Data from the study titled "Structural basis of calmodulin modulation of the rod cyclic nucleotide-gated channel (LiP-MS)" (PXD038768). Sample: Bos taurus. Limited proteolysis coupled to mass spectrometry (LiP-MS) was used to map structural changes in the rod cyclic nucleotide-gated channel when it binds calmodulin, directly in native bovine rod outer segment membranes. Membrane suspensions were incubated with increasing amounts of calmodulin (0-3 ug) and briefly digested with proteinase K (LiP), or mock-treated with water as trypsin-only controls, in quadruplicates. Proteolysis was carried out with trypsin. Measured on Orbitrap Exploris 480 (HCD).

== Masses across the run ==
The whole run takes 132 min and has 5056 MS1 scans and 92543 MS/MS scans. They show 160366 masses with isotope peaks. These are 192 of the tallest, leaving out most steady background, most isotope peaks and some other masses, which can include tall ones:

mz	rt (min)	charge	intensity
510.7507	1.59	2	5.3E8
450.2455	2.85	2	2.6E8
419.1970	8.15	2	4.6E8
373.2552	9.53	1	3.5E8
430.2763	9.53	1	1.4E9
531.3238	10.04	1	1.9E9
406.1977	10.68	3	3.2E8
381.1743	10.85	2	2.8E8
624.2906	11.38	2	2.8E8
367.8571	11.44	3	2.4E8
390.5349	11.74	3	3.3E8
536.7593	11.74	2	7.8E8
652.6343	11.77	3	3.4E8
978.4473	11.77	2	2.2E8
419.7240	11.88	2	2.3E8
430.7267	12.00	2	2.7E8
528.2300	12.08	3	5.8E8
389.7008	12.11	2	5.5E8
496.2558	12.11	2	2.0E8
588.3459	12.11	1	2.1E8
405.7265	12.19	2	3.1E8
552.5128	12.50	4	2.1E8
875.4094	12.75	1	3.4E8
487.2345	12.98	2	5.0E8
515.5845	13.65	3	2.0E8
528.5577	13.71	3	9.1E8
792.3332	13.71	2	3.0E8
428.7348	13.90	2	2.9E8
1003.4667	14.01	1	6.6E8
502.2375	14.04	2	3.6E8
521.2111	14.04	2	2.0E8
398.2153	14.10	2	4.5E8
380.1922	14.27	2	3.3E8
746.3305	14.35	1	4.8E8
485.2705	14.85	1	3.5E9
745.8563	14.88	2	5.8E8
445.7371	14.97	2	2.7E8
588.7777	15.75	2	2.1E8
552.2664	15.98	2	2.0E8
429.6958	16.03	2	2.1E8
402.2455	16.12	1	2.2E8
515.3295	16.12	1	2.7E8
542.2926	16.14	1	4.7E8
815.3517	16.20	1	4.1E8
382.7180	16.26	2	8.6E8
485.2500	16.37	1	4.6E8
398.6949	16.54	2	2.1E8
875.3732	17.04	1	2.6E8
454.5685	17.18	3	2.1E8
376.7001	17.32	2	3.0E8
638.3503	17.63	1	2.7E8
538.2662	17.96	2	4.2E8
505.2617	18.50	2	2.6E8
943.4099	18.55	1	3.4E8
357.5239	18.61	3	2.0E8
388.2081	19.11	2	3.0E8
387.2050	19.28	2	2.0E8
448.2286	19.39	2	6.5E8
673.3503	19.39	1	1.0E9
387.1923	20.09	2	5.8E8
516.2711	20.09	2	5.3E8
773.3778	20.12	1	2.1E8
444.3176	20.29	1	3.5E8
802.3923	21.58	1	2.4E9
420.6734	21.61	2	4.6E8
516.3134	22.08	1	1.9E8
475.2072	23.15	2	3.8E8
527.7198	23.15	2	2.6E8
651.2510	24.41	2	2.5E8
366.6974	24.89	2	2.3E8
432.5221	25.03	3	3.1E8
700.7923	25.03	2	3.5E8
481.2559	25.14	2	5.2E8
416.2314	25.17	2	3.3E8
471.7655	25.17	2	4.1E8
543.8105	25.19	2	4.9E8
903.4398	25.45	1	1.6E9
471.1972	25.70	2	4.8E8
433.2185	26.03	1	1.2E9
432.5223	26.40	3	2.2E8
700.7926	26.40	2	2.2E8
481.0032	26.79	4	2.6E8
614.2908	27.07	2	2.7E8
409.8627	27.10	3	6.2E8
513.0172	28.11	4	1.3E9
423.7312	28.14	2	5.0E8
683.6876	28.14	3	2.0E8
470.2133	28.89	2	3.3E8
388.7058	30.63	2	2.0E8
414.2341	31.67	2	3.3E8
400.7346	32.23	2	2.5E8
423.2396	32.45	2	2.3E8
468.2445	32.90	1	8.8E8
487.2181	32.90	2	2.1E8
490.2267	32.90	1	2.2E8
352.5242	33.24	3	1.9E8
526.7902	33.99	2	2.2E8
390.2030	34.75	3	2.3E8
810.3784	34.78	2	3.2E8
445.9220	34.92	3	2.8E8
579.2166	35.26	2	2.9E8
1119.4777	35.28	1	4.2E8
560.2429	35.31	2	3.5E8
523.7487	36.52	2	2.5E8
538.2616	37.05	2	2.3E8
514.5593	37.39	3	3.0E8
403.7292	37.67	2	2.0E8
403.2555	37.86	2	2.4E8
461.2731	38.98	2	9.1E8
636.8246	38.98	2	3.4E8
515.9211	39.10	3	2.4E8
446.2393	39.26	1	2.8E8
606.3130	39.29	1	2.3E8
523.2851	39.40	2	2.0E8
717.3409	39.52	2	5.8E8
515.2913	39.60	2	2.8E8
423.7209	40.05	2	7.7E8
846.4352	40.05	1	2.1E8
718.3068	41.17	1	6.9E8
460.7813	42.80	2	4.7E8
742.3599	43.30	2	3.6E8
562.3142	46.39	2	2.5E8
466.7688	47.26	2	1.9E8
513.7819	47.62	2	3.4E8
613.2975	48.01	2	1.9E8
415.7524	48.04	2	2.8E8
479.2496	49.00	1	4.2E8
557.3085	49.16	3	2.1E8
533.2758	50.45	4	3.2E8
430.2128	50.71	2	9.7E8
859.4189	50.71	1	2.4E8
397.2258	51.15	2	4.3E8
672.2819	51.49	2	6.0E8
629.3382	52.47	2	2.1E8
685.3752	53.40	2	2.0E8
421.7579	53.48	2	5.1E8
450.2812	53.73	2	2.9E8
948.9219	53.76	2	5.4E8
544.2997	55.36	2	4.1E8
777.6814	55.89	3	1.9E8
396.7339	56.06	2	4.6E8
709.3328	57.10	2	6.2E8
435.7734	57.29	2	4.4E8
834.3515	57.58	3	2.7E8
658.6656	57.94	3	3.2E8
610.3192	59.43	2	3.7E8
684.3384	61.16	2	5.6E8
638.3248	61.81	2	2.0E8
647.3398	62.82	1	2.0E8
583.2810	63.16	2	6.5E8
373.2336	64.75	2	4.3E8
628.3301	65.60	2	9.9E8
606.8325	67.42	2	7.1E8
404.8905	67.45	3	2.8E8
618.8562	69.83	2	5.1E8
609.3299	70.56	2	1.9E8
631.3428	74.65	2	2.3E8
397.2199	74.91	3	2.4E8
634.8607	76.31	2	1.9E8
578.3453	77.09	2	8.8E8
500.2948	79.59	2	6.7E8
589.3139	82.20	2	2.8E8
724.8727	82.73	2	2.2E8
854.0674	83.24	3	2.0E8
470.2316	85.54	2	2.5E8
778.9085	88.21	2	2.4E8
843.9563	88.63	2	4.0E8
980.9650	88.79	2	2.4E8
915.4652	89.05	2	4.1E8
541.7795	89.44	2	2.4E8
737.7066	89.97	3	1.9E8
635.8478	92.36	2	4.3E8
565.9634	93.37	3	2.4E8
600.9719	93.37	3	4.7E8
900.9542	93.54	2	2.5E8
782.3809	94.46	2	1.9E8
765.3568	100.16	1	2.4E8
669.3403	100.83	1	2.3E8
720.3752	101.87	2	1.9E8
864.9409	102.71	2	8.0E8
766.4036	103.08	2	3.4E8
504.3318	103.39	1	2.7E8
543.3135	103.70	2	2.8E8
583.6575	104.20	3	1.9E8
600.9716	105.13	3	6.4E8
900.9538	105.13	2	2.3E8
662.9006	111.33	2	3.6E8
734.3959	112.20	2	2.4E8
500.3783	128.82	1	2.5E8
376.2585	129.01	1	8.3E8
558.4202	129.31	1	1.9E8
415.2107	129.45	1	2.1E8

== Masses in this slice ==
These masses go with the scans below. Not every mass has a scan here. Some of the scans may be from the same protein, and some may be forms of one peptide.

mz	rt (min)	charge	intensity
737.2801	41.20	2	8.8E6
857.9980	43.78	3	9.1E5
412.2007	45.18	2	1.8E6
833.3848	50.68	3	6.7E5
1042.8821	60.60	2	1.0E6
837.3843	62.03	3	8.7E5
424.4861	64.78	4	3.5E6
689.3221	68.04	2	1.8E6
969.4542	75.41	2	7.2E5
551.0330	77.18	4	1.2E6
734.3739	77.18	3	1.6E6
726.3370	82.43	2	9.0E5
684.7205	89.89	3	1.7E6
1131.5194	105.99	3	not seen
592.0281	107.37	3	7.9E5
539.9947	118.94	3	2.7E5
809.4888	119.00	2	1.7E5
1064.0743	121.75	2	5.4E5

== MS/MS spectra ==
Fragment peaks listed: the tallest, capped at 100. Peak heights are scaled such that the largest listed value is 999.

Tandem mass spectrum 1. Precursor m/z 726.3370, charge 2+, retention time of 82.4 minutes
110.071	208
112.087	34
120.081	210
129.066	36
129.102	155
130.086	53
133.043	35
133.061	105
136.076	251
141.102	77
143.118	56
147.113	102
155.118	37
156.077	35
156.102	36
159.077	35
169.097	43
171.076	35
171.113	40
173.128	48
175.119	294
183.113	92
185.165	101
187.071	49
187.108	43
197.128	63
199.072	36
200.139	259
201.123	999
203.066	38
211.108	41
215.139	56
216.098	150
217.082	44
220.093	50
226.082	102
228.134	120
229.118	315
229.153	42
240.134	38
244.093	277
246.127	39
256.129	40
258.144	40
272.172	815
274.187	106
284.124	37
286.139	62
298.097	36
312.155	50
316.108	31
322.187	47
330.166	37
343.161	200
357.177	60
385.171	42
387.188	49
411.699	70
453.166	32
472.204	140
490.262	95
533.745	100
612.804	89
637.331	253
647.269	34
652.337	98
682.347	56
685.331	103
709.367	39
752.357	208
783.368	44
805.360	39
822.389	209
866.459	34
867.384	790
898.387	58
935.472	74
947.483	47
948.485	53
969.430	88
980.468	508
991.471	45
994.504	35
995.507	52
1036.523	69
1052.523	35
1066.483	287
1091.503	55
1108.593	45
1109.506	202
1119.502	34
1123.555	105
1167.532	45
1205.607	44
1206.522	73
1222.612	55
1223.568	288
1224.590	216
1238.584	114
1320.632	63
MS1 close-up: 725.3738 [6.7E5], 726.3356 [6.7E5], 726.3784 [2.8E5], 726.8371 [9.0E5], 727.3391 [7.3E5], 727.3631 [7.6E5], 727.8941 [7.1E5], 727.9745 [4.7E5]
Hits: {"DINEIDDFSEVR": "confident, 99%"}
Ion assignments: imm(R-NH3) (112.087), imm(F) (120.081), y1 (175.119), int SE-H2O (199.072), int IN-CO (200.139), a2 (201.123), b2-H2O (211.108), int NE-CO (216.098), int SE (217.082), int NE-H2O (226.082), int IN (228.134), b2 (229.118), int NE (244.093), y2 (274.187), b3 (343.161), int INE (357.177), b4 (472.204), y4 (490.262), y5 (637.331), y6 (752.357), y7 (867.384), y8 (980.468), y9-H2O (1091.503), y9 (1109.506), y10-NH3 (1206.522)

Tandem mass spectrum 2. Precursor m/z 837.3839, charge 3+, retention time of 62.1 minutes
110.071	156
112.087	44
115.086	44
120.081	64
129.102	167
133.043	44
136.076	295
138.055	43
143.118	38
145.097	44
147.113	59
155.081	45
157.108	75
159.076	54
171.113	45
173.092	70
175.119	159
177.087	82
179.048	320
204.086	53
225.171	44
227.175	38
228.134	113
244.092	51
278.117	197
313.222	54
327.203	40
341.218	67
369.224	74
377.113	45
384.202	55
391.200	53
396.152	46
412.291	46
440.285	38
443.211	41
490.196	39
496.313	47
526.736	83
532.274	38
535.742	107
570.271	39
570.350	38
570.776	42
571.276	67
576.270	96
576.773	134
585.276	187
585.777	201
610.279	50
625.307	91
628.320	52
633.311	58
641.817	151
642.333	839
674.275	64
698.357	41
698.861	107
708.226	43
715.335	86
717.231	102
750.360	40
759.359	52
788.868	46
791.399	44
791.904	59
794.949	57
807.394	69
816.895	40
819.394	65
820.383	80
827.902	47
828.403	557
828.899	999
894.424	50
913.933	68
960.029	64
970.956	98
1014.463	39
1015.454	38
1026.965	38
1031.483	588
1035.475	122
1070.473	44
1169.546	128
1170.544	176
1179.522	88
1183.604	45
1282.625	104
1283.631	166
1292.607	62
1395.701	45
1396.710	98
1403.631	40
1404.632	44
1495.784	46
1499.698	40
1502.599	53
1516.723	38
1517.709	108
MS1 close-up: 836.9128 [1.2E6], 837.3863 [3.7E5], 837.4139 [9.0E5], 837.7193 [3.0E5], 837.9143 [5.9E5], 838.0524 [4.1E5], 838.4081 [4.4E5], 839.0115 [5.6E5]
Hits: {"LGGLVQPHDGQC[Carbamidomethyl]HLNEANEYTAS": "fairly confident, 85%"}
Ion assignments: imm(H) (110.071), imm(C(cam)) (133.043), imm(Y) (136.076), a2 (143.118), y2-H2O (159.076), b2 (171.113), y2 (177.087), b3 (228.134), a4 (313.222), b4 (341.218), a5 (412.291), b5 (440.285), b17²⁺ (913.933), b18²⁺ (970.956), b19-NH3²⁺ (1026.965), b19²⁺ (1035.475)

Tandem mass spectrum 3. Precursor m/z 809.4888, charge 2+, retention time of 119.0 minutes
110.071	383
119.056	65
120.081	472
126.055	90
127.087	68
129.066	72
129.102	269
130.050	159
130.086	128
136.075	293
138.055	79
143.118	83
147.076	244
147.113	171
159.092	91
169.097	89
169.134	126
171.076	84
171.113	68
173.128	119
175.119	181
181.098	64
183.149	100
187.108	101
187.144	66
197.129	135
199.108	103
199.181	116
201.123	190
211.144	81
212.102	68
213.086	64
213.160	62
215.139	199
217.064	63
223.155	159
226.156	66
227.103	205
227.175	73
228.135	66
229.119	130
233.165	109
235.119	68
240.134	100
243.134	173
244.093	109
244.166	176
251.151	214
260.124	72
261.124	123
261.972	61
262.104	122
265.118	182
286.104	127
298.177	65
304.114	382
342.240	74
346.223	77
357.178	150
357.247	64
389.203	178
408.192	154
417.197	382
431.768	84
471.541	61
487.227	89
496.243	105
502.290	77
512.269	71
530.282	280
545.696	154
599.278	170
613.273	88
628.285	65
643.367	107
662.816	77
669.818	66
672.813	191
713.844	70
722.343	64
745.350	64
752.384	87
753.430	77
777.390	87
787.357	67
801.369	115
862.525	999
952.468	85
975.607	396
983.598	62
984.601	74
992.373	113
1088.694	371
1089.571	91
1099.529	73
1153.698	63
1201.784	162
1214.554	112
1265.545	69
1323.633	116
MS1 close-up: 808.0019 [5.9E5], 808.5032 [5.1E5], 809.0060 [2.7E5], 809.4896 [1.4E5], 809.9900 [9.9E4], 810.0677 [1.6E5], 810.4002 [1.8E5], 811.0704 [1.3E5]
Hits: {"TSDIIILPHIILNR": "fairly confident, 90%"}
Ion assignments: imm(H) (110.071), b2-H2O (171.076), y1 (175.119), b3-H2O (286.104), b3 (304.114), a4 (389.203), b4 (417.197), y7²⁺ (431.768), a5 (502.290), b5-H2O (512.269), b5 (530.282), b6 (643.367), y7 (862.525), y8 (975.607), y9 (1088.694), y10 (1201.784)

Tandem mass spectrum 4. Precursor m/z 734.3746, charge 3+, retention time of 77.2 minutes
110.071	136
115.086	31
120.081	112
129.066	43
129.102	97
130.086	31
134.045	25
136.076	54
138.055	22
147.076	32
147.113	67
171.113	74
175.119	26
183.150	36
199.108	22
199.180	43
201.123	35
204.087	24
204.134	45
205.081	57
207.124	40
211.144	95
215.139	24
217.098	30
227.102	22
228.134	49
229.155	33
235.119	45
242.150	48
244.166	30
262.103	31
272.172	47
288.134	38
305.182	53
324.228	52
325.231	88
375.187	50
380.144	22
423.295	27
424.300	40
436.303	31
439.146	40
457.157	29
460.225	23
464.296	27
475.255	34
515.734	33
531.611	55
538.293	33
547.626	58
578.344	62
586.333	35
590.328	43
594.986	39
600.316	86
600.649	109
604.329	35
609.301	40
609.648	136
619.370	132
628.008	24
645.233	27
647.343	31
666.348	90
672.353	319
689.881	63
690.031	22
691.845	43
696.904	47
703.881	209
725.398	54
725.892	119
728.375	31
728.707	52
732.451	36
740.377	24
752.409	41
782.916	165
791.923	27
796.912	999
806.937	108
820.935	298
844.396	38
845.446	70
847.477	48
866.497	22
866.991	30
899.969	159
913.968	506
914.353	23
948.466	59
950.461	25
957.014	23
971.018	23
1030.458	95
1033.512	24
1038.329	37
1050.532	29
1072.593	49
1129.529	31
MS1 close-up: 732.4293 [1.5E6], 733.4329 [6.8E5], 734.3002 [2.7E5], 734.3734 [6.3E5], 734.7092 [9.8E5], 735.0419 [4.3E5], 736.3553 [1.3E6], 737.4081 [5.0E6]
Hits: {"ADFREPNAEVPRPIPHIGAD": "confident, 99%"}
Ion assignments: imm(H) (110.071), imm(F) (120.081), y1 (134.045), y2 (205.081), int IGA (242.150), y3 (262.103), y4 (375.187), int PRPI (464.296), b9²⁺ (515.734), y11²⁺ (586.333), y6 (609.301), y18³⁺ (672.353), b12²⁺ (691.845), prec-H2O³⁺ (728.375), prec-NH3³⁺ (728.707), b13²⁺ (740.377), y15-H2O²⁺ (782.916), y15²⁺ (791.923), b14²⁺ (796.912), b15²⁺ (845.446), b16²⁺ (913.968), b9 (1030.458), y10 (1072.593), b10 (1129.529)

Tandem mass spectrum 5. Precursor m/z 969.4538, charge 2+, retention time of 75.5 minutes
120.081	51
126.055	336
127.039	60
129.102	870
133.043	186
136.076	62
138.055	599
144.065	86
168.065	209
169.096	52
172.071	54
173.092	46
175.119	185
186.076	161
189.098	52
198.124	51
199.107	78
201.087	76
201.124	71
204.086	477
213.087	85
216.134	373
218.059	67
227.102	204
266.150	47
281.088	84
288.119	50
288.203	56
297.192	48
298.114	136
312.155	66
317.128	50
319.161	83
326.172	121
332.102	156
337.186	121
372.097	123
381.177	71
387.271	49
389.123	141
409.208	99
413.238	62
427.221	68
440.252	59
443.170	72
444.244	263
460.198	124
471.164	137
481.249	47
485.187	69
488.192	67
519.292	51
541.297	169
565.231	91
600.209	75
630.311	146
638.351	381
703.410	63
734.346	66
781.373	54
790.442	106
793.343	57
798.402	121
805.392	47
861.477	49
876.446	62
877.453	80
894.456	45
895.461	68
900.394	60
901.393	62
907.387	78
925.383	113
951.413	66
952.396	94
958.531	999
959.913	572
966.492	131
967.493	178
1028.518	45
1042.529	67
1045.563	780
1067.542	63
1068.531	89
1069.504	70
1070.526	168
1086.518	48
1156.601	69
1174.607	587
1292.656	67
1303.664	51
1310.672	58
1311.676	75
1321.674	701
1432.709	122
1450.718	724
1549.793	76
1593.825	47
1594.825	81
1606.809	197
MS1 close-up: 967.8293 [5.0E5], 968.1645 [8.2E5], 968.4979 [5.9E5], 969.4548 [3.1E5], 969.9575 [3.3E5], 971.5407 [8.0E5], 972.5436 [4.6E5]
Hits: {"NGC[Carbamidomethyl]GVEFESPASSTQVLR": "confident, 99%"}
Ion assignments: imm(F) (120.081), imm(C(cam)) (133.043), b2 (172.071), y1 (175.119), y2 (288.203), int C[Carbamidomethyl]GV (317.128), b3 (332.102), b4-NH3 (372.097), y3 (387.271), b4 (389.123), a5 (460.198), b5-NH3 (471.164), b5 (488.192), b6-NH3 (600.209), y6 (703.410), y7 (790.442), y8 (861.477), y9 (958.531), y10 (1045.563), y11-H2O (1156.601), y11 (1174.607), y12-H2O (1303.664), y12 (1321.674), y13-H2O (1432.709), y13 (1450.718), y14 (1549.793), y15 (1606.809)

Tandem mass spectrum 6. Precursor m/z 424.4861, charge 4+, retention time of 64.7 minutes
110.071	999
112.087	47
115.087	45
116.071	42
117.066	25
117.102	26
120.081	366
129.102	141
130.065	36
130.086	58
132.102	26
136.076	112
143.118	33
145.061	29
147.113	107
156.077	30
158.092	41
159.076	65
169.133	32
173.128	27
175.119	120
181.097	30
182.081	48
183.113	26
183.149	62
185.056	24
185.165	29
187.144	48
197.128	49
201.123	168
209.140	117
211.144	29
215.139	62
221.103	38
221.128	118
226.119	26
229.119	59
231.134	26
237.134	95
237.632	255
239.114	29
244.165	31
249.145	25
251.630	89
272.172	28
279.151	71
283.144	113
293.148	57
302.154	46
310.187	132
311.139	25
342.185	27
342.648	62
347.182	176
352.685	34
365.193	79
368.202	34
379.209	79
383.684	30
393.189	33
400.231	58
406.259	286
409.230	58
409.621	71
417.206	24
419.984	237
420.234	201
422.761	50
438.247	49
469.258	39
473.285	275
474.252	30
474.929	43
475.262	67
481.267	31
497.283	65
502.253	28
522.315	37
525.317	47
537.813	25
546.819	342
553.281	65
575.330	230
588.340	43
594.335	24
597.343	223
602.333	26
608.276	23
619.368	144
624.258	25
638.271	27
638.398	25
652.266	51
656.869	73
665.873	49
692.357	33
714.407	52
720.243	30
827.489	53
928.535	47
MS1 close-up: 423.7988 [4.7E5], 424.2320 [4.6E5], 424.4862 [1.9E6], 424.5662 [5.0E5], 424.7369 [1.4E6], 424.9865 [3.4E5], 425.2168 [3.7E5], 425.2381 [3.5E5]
Hits: {"HVQHTFTLRPVGFR": "confident, 99%"}
Ion assignments: imm(H) (110.071), imm(R-NH3) (112.087), imm(F) (120.081), y1-NH3 (158.092), int PV-CO (169.133), y1 (175.119), int TL-CO (187.144), int PV (197.128), a2 (209.140), int TL (215.139), int HT-H2O (221.103), b2 (237.134), int HT (239.114), b4²⁺ (251.630), b5-H2O²⁺ (293.148), b5²⁺ (302.154), b3-H2O (347.182), b3 (365.193), y3 (379.209), b7-H2O²⁺ (417.206), prec-H2O⁴⁺ (419.984), prec-NH3⁴⁺ (420.234), y7²⁺ (422.761), y8²⁺ (473.285), b4 (502.253), y9-H2O²⁺ (537.813), y9²⁺ (546.819), y5 (575.330), y10-H2O²⁺ (588.340), y10²⁺ (597.343), y11-H2O²⁺ (656.869), y11²⁺ (665.873), y6-NH3 (714.407), y7-NH3 (827.489), y8-NH3 (928.535)

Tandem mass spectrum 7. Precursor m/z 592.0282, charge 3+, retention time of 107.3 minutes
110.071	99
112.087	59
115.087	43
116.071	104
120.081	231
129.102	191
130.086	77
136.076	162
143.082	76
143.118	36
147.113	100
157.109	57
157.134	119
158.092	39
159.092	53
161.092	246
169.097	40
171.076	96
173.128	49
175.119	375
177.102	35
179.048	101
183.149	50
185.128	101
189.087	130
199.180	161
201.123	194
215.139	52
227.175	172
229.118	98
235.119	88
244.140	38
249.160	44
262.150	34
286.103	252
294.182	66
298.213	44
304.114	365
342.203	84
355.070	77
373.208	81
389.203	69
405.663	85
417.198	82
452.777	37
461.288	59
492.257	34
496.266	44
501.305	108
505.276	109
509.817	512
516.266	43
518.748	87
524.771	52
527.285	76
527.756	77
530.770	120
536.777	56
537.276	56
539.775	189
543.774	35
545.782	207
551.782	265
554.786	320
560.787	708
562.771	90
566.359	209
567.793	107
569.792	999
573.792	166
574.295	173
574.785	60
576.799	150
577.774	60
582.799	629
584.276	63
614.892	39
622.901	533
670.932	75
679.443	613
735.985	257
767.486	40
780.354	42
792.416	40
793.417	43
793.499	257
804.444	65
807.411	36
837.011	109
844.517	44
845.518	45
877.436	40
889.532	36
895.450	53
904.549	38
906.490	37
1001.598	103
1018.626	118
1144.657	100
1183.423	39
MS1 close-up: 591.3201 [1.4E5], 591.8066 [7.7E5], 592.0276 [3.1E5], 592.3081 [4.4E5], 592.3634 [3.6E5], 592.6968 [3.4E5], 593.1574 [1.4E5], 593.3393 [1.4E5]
Compared with scan 3, the neutral mass is about 156.10 Da heavier. Shared peaks include that scan's b3, b4 and y1. Moved by the same mass, divided by the ion's charge: scan 3's y7 to 1018.626 (y8 here), y7²⁺ to 509.817 (y8²⁺ here).
Hits: {"TSDIIILPHIILNRR": "confident, 99%"}
Ion assignments: imm(H) (110.071), imm(R-NH3) (112.087), y1-H2O (157.109), y1-NH3 (158.092), a2 (161.092), b2-H2O (171.076), y1 (175.119), b2 (189.087), b3-H2O (286.103), b3 (304.114), int DII (342.203), a4 (389.203), b4 (417.198), y7-NH3²⁺ (452.777), y7²⁺ (461.288), y8-NH3²⁺ (501.305), y8²⁺ (509.817), y9²⁺ (566.359), y10²⁺ (622.901), y11-NH3²⁺ (670.932), y11²⁺ (679.443), y12²⁺ (735.985), y6-NH3 (767.486), y13²⁺ (793.499), y14²⁺ (837.011), y7-NH3 (904.549), y8-NH3 (1001.598), y8 (1018.626)

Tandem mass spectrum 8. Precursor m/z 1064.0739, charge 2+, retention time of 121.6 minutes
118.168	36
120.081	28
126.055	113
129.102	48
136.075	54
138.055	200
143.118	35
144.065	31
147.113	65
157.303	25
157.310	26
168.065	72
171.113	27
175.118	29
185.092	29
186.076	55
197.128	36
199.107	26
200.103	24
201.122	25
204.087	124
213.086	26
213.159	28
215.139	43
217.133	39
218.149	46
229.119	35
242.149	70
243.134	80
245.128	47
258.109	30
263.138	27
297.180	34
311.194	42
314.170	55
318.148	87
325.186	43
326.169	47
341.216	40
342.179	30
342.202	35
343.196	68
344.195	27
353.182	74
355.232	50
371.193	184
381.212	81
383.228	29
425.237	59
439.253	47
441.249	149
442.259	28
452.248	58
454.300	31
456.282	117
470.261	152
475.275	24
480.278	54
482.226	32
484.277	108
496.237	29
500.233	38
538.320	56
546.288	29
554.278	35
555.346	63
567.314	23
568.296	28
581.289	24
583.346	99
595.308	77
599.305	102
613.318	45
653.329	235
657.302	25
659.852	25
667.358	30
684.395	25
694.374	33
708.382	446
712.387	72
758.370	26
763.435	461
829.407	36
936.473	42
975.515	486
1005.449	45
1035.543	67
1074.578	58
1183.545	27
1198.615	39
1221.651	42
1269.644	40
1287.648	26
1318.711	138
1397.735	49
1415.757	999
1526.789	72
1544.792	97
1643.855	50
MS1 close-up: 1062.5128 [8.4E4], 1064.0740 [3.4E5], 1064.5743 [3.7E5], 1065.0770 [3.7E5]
Hits: {"LEAGLVEPPFVPDPSVVYAK": "confident, 99%"}
Ion assignments: imm(F) (120.081), y1-H2O (129.102), imm(Y) (136.075), int GL-CO (143.118), y1 (147.113), int GL (171.113), int PS (185.092), int VP (197.128), y2-NH3 (201.122), int PD (213.086), int LV (213.159), a2 (215.139), int PF-CO (217.133), y2 (218.149), int VE (229.119), int AGL (242.149), b2 (243.134), int PF (245.128), int EAG (258.109), int VY (263.138), b3 (314.170), int VEP (326.169), int AGLV (341.216), int PPF (342.179), int LVE (342.202), a4 (343.196), int PFV (344.195), b4-H2O (353.182), b4 (371.193), y3 (381.212), int PSVV (383.228), int LVEP (439.253), int PPFV (441.249), a5 (456.282), y4 (480.278), b5 (484.277), int PDPSV (496.237), int PSVVY (546.288), a6 (555.346), b6 (583.346), int PDPSVV (595.308), int PPFVPD (653.329), y12²⁺ (659.852), a7 (684.395), b7-H2O (694.374), y13²⁺ (708.382), b7 (712.387), y7 (763.435), y9 (975.515), b10-H2O (1035.543), y10 (1074.578), y11 (1221.651), y12 (1318.711), y13-H2O (1397.735), y13 (1415.757), y14-H2O (1526.789), y14 (1544.792), y15 (1643.855)

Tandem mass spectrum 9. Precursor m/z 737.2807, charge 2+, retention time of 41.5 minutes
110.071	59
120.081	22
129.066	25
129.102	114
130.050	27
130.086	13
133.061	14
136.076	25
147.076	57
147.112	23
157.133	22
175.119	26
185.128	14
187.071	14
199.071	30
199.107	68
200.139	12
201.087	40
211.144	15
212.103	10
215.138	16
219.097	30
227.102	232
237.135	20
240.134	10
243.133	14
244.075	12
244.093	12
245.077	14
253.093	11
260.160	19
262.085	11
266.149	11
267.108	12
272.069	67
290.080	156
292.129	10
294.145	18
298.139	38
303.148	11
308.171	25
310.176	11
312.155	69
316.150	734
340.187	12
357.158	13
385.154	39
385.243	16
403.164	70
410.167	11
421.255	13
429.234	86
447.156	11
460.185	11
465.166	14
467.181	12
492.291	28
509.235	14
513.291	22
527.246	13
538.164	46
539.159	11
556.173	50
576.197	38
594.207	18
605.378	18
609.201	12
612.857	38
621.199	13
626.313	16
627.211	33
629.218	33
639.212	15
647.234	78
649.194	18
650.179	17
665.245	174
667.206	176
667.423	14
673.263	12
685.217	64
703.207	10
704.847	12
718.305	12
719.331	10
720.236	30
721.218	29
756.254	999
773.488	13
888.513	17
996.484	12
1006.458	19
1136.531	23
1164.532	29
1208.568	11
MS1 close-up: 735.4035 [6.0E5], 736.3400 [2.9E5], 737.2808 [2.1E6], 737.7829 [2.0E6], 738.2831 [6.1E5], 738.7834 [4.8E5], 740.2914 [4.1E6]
Hits: no peptide assigned

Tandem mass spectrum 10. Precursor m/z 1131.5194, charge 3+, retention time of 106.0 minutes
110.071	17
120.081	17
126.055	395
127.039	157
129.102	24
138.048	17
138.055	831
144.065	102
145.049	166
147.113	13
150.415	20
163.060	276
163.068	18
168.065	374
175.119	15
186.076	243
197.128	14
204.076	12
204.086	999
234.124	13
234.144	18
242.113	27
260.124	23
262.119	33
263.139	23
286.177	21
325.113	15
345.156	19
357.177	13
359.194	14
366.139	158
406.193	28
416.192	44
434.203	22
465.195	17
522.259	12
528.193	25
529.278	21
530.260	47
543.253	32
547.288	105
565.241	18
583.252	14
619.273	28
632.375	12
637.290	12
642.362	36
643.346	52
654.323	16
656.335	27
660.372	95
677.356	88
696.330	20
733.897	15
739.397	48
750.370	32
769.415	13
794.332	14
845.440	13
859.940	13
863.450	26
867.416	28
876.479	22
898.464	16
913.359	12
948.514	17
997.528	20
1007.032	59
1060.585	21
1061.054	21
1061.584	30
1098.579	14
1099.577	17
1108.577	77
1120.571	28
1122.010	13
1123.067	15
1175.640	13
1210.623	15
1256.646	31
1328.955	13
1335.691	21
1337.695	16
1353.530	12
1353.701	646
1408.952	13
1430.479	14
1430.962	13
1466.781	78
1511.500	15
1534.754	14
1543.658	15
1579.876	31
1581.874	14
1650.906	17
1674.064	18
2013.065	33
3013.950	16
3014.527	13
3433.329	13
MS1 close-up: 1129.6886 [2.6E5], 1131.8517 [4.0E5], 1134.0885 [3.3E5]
Hits: {"N[Glycan:HexNAc2Hex6]FTALIPGTTVEILHGDSK with an M+1 precursor": "fairly confident, 90%"}
Ion assignments: imm(H) (110.071), imm(F) (120.081), y1-H2O (129.102), ox HexNAc fragment (138.055), ox HexNAc fragment (144.065), y1 (147.113), ox HexNAc-2H2O (168.065), ox HexNAc-H2O (186.076), ox HexNAc (204.086), a2 (234.124), y2 (234.144), int GTT-H2O (242.113), int GTT (260.124), b2 (262.119), int TAL (286.177), b3-H2O (345.156), int PGTT (357.177), int GTTV (359.194), ox HexHexNAc (366.139), y4 (406.193), b4-H2O (416.192), b4 (434.203), ox Hex2HexNAc (528.193), b5-H2O (529.278), b5-NH3 (530.260), y5 (543.253), b5 (547.288), a6 (632.375), b6-H2O (642.362), b6-NH3 (643.346), y6 (656.335), b6 (660.372), y13²⁺ (677.356), y14²⁺ (733.897), y7 (769.415), y17²⁺ (876.479), y8 (898.464), y9 (997.528), Y0²⁺ (1007.032), y10 (1098.579), y10 isotope (1099.577), Y1²⁺ (1108.577), y12 (1256.646), y13-H2O (1335.691), y13 (1353.701), y14 (1466.781), y15 (1579.876), y16 (1650.906), Y0 (2013.065)

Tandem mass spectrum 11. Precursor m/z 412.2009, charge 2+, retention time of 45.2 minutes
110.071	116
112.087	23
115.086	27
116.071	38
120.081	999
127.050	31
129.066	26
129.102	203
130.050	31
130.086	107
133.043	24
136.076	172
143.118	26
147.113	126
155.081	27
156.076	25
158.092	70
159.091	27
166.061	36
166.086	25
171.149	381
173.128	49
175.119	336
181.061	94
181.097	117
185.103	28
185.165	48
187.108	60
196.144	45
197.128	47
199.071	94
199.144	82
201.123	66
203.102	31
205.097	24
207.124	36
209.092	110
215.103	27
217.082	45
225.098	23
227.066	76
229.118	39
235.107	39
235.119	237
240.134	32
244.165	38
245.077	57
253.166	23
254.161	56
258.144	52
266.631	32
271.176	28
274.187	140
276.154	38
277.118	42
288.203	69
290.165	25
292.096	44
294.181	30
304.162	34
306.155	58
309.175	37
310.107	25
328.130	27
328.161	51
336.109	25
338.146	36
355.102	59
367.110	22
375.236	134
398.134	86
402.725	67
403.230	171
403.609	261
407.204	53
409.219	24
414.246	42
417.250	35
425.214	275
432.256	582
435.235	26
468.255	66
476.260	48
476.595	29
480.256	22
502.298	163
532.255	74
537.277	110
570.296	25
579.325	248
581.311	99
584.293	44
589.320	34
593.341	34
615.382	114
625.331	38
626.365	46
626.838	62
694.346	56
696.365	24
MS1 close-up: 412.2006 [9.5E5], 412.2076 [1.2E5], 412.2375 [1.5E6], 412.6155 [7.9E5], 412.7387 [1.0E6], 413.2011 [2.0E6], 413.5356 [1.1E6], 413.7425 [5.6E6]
Hits: {"EDFGSLR": "confident, 99%"}
Ion assignments: imm(R-NH3) (112.087), imm(F) (120.081), y1-NH3 (158.092), y1 (175.119), a2 (217.082), b2-H2O (227.066), int GSL-H2O (240.134), b2 (245.077), int GSL (258.144), y2-NH3 (271.176), y2 (288.203), y5²⁺ (290.165), y3 (375.236), y4-H2O (414.246), y4 (432.256), y5 (579.325), y6 (694.346)

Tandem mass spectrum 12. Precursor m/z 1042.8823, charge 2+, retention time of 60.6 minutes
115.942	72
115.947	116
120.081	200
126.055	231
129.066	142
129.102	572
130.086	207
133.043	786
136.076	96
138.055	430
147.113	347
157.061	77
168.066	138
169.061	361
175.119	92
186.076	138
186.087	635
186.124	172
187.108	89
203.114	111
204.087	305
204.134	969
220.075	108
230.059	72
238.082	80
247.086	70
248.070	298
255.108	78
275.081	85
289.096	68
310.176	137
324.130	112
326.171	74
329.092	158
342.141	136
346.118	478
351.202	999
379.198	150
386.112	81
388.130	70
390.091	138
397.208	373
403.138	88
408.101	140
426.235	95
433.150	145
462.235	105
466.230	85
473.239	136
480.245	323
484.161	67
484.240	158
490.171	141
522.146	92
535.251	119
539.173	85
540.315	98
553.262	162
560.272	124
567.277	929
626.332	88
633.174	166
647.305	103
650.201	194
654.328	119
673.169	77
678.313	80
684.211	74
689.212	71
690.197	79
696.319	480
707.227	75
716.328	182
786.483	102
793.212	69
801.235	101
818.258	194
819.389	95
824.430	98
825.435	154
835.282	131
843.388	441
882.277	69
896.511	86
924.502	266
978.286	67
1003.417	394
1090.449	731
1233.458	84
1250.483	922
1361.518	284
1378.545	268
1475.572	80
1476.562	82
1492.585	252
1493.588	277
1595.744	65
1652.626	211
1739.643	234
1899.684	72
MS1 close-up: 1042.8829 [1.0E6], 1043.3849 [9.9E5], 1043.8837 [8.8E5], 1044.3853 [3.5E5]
Hits: {"GQC[Carbamidomethyl]SC[Carbamidomethyl]NQC[Carbamidomethyl]SC[Carbamidomethyl]FESEFGK": "confident, 99%"}
Ion assignments: imm(F) (120.081), y1-H2O (129.102), y1-NH3 (130.086), imm(C(cam)) (133.043), y1 (147.113), b2-NH3 (169.061), b2 (186.087), y2-H2O (186.124), y2-NH3 (187.108), y2 (204.134), int C[Carbamidomethyl]S-CO (220.075), int C[Carbamidomethyl]S-H2O (230.059), int C[Carbamidomethyl]N-CO (247.086), int C[Carbamidomethyl]S (248.070), int C[Carbamidomethyl]N (275.081), int QC[Carbamidomethyl] (289.096), b3-NH3 (329.092), b3 (346.118), y3 (351.202), int C[Carbamidomethyl]SC[Carbamidomethyl]-H2O (390.091), int C[Carbamidomethyl]NQ (403.138), int C[Carbamidomethyl]SC[Carbamidomethyl] (408.101), b4 (433.150), y4-H2O (462.235), y4 (480.245), int SC[Carbamidomethyl]NQ (490.171), int C[Carbamidomethyl]SC[Carbamidomethyl]N (522.146), y5 (567.277), y6-H2O (678.313), b6-H2O (689.212), b6-NH3 (690.197), y6 (696.319), b6 (707.227), b7-NH3 (818.258), b7 (835.282), y7 (843.388), b8-NH3 (978.286), y8 (1003.417), y9 (1090.449), y10-NH3 (1233.458), y10 (1250.483), y11-NH3 (1361.518), y11 (1378.545), y12 (1492.585), y12 isotope (1493.588), y13 (1652.626), y14 (1739.643), y15 (1899.684)

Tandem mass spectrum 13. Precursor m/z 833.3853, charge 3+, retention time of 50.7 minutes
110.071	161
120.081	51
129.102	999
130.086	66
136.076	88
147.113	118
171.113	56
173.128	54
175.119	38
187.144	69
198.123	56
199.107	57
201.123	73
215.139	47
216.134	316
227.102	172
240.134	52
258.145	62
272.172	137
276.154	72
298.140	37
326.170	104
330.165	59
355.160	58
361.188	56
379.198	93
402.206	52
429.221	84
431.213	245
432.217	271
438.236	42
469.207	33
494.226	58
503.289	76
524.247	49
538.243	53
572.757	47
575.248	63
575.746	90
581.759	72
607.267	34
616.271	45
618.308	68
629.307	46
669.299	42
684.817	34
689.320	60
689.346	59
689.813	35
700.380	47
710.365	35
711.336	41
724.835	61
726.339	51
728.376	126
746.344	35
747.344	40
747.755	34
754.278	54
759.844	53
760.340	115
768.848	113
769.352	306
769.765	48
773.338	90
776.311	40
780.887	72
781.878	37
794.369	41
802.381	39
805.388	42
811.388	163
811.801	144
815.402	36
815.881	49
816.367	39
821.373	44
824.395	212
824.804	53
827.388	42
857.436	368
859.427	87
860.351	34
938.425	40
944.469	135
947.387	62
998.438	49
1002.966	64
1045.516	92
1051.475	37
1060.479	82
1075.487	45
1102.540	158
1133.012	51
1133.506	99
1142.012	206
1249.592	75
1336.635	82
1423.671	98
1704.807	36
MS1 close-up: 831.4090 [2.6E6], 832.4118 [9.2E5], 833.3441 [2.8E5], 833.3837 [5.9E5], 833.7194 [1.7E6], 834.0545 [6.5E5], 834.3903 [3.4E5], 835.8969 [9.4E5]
Hits: {"SKYDSNVSGHSSFGTSPAADNLEK": "confident, 99%"}
Ion assignments: imm(H) (110.071), imm(F) (120.081), y1-H2O (129.102), y1-NH3 (130.086), imm(Y) (136.076), y1 (147.113), b2-H2O (198.123), b2-NH3 (199.107), b2 (216.134), int PAA (240.134), y2-H2O (258.145), y2 (276.154), int PAAD (355.160), b3-H2O (361.188), b3 (379.198), y8²⁺ (429.221), int PAADN (469.207), b4 (494.226), b10²⁺ (538.243), b11-H2O²⁺ (572.757), b11²⁺ (581.759), b12-H2O²⁺ (616.271), y5 (618.308), y6 (689.346), b7 (794.369), prec-H2O³⁺ (827.388), y8 (857.436), b9 (938.425), y9 (944.469), b20²⁺ (998.438), y20²⁺ (1002.966), y10 (1045.516), y21-H2O²⁺ (1051.475), y21²⁺ (1060.479), b10 (1075.487), y11 (1102.540), y22-H2O²⁺ (1133.012), y22-NH3²⁺ (1133.506), y22²⁺ (1142.012), y13 (1336.635), y14 (1423.671)

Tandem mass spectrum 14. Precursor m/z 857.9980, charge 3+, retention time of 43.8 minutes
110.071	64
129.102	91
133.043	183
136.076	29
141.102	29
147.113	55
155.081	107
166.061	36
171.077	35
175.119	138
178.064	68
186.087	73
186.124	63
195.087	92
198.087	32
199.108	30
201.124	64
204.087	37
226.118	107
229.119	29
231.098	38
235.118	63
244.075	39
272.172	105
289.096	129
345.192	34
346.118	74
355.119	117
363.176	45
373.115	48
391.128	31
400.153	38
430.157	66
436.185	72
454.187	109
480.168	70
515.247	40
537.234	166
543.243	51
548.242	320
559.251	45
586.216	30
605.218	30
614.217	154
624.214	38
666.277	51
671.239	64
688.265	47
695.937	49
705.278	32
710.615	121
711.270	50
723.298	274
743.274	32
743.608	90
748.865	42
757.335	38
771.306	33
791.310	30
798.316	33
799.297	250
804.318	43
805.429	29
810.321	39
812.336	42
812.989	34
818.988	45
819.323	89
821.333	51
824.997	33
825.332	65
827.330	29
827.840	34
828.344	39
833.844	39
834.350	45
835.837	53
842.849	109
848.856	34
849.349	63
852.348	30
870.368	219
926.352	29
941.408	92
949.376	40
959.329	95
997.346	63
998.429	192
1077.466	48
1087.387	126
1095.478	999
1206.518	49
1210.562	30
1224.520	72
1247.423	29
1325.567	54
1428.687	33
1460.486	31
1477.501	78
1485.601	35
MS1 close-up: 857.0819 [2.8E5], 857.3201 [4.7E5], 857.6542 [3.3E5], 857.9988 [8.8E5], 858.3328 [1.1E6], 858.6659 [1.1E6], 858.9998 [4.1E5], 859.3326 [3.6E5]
Hits: {"GHC[Carbamidomethyl]VC[Carbamidomethyl]GQC[Carbamidomethyl]QC[Carbamidomethyl]TEPGAFGETC[Carbamidomethyl]EK": "confident, 99%"}
Ion assignments: imm(H) (110.071), y1-H2O (129.102), imm(C(cam)) (133.043), y1 (147.113), int PG (155.081), b3²⁺ (178.064), int GQ (186.087), b2 (195.087), int PGA (226.118), int TE (231.098), int QC[Carbamidomethyl] (289.096), int C[Carbamidomethyl]GQ (346.118), b3 (355.119), int C[Carbamidomethyl]TE-H2O (373.115), int C[Carbamidomethyl]TE (391.128), b7²⁺ (400.153), y3 (436.185), b4 (454.187), b8²⁺ (480.168), y4 (537.234), y10²⁺ (548.242), int PGAFGE (559.251), b5 (614.217), b10²⁺ (624.214), y5 (666.277), b6 (671.239), y6 (723.298), a7 (771.306), b7 (799.297), y7-H2O (852.348), y7 (870.368), y8 (941.408), b8 (959.329), y9 (998.429), y10-H2O (1077.466), b9 (1087.387), y10 (1095.478), y11-H2O (1206.518), y11 (1224.520), b10 (1247.423), y12 (1325.567), b12-NH3 (1460.486), b12 (1477.501), y13 (1485.601)

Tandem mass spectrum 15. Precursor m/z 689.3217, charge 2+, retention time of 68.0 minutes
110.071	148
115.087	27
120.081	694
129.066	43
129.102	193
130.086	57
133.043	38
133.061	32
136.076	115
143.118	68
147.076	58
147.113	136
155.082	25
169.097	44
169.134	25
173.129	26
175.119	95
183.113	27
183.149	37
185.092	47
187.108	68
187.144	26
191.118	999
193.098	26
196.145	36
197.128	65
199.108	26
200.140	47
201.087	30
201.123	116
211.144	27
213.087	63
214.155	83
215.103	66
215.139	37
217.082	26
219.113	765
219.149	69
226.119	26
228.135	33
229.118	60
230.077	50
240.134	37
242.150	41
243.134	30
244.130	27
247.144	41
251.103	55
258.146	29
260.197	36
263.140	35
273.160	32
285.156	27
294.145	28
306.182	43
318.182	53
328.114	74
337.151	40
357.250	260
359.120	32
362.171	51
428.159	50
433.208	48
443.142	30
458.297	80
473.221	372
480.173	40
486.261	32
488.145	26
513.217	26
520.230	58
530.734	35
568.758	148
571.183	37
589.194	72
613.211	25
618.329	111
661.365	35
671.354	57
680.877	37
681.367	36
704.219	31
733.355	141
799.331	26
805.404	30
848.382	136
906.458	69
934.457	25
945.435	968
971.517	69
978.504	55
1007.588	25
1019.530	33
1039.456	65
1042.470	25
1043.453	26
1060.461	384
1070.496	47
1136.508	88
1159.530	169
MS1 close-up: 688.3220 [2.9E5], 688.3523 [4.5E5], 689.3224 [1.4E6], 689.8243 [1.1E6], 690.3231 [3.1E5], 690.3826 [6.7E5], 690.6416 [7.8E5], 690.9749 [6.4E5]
Hits: {"AFVDPDDC[Carbamidomethyl]TPLK": "confident, 99%"}
Ion assignments: imm(F) (120.081), y1-H2O (129.102), y1-NH3 (130.086), imm(C(cam)) (133.043), y1 (147.113), int PL-CO (183.149), int DP-CO (185.092), int VD-CO (187.108), a2 (191.118), int TP (199.108), int PL (211.144), int DP (213.087), int VD (215.103), b2 (219.113), int FV-CO (219.149), int FV (247.144), y2 (260.197), b3 (318.182), int DPD (328.114), y3 (357.250), int FVD (362.171), b4 (433.208), int DPDD (443.142), y4 (458.297), y8²⁺ (473.221), int PDDC[Carbamidomethyl] (488.145), y9²⁺ (530.734), int PDDC[Carbamidomethyl]T (589.194), y5 (618.329), y6 (733.355), y7 (848.382), y8 (945.435), y9 (1060.461), y10 (1159.530)

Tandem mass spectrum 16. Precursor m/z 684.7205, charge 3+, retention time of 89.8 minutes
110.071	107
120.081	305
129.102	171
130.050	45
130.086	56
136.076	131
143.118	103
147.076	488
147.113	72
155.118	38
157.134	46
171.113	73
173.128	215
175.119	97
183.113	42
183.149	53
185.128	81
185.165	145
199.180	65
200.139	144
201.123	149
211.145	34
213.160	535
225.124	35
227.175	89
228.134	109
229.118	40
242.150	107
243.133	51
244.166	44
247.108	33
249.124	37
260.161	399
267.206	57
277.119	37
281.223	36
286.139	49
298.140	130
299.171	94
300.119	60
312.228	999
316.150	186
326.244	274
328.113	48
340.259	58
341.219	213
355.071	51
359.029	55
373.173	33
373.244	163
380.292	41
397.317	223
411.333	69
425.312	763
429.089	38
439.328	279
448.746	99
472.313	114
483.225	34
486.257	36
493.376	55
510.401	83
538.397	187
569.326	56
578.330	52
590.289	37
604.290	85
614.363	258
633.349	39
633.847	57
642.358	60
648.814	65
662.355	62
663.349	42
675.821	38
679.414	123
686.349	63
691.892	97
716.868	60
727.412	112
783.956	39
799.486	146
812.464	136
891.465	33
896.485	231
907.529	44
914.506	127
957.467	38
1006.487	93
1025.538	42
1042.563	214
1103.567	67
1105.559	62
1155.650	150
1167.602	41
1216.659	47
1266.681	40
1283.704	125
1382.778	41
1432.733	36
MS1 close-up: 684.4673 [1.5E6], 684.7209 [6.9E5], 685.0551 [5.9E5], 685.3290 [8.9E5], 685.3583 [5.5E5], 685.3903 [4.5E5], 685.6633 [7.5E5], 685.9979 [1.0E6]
Hits: {"LSDLGLAVQIQDGKPITQR": "confident, 99%"}
Ion assignments: a2 (173.128), y1 (175.119), b2-H2O (183.113), b2 (201.123), int GLA (242.150), int DLG (286.139), b3-H2O (298.140), y5-NH3²⁺ (299.171), b3 (316.150), int VQI (341.219), int SDLG (373.173), b5 (486.257), y10-H2O²⁺ (569.326), y10²⁺ (578.330), y5 (614.363), y11-H2O²⁺ (633.349), y11-NH3²⁺ (633.847), y11²⁺ (642.358), y12²⁺ (691.892), y13²⁺ (727.412), y14²⁺ (783.956), y7 (799.486), y15²⁺ (812.464), y8 (914.506), y9-NH3 (1025.538), y9 (1042.563), y10 (1155.650), y11-NH3 (1266.681), y11 (1283.704), y12 (1382.778)

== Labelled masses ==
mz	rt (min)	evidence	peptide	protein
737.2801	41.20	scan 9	not assigned	-
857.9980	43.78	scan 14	GHC[Carbamidomethyl]VC[Carbamidomethyl]GQC[Carbamidomethyl]QC[Carbamidomethyl]TEPGAFGETC[Carbamidomethyl]EK	ITGB5
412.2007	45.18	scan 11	EDFGSLR	ITGB5
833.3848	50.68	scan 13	SKYDSNVSGHSSFGTSPAADNLEK	Ociad1
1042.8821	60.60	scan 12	GQC[Carbamidomethyl]SC[Carbamidomethyl]NQC[Carbamidomethyl]SC[Carbamidomethyl]FESEFGK	ITGB5
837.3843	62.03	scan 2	LGGLVQPHDGQC[Carbamidomethyl]HLNEANEYTAS	ITGB5
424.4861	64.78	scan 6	HVQHTFTLRPVGFR	ITGB5
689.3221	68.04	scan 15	AFVDPDDC[Carbamidomethyl]TPLK	CNNM2
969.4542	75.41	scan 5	NGC[Carbamidomethyl]GVEFESPASSTQVLR	ITGB5
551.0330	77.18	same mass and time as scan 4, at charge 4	ADFREPNAEVPRPIPHIGAD	Ociad1
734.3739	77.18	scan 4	ADFREPNAEVPRPIPHIGAD	Ociad1
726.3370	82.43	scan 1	DINEIDDFSEVR	GRK7
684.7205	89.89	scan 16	LSDLGLAVQIQDGKPITQR	GRK7
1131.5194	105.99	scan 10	N[Glycan:HexNAc2Hex6]FTALIPGTTVEILHGDSK with an M+1 precursor	ITGB5
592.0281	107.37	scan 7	TSDIIILPHIILNRR	CNNM2
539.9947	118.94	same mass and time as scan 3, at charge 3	TSDIIILPHIILNR	CNNM2
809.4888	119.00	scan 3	TSDIIILPHIILNR	CNNM2
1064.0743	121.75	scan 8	LEAGLVEPPFVPDPSVVYAK	GRK7

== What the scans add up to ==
- Scans 1, 8 and 16: 3 peptides of Rhodopsin kinase GRK7 (GRK7, Q8WMV0). These scans cover residues 332-350 and 462-493 of its 552 residues.
- Scans 2, 5, 6, 10, 11, 12 and 14: 7 peptides of Integrin beta-5 (ITGB5, P80747). These scans cover residues 52-58, 73-90, 289-311, 347-365, 437-450, 526-542 and 606-627 of its 800 residues.
- Scans 3, 7 and 15: 3 peptides of Metal transporter (CNNM2, A0A3Q1LRB9). These scans cover residues 154-168 and 501-512 of its 875 residues.
- Scans 4 and 13: 2 peptides of OCIA domain-containing protein 1 (Ociad1, Q5E948). These scans cover residues 5-24 and 132-155 of its 247 residues.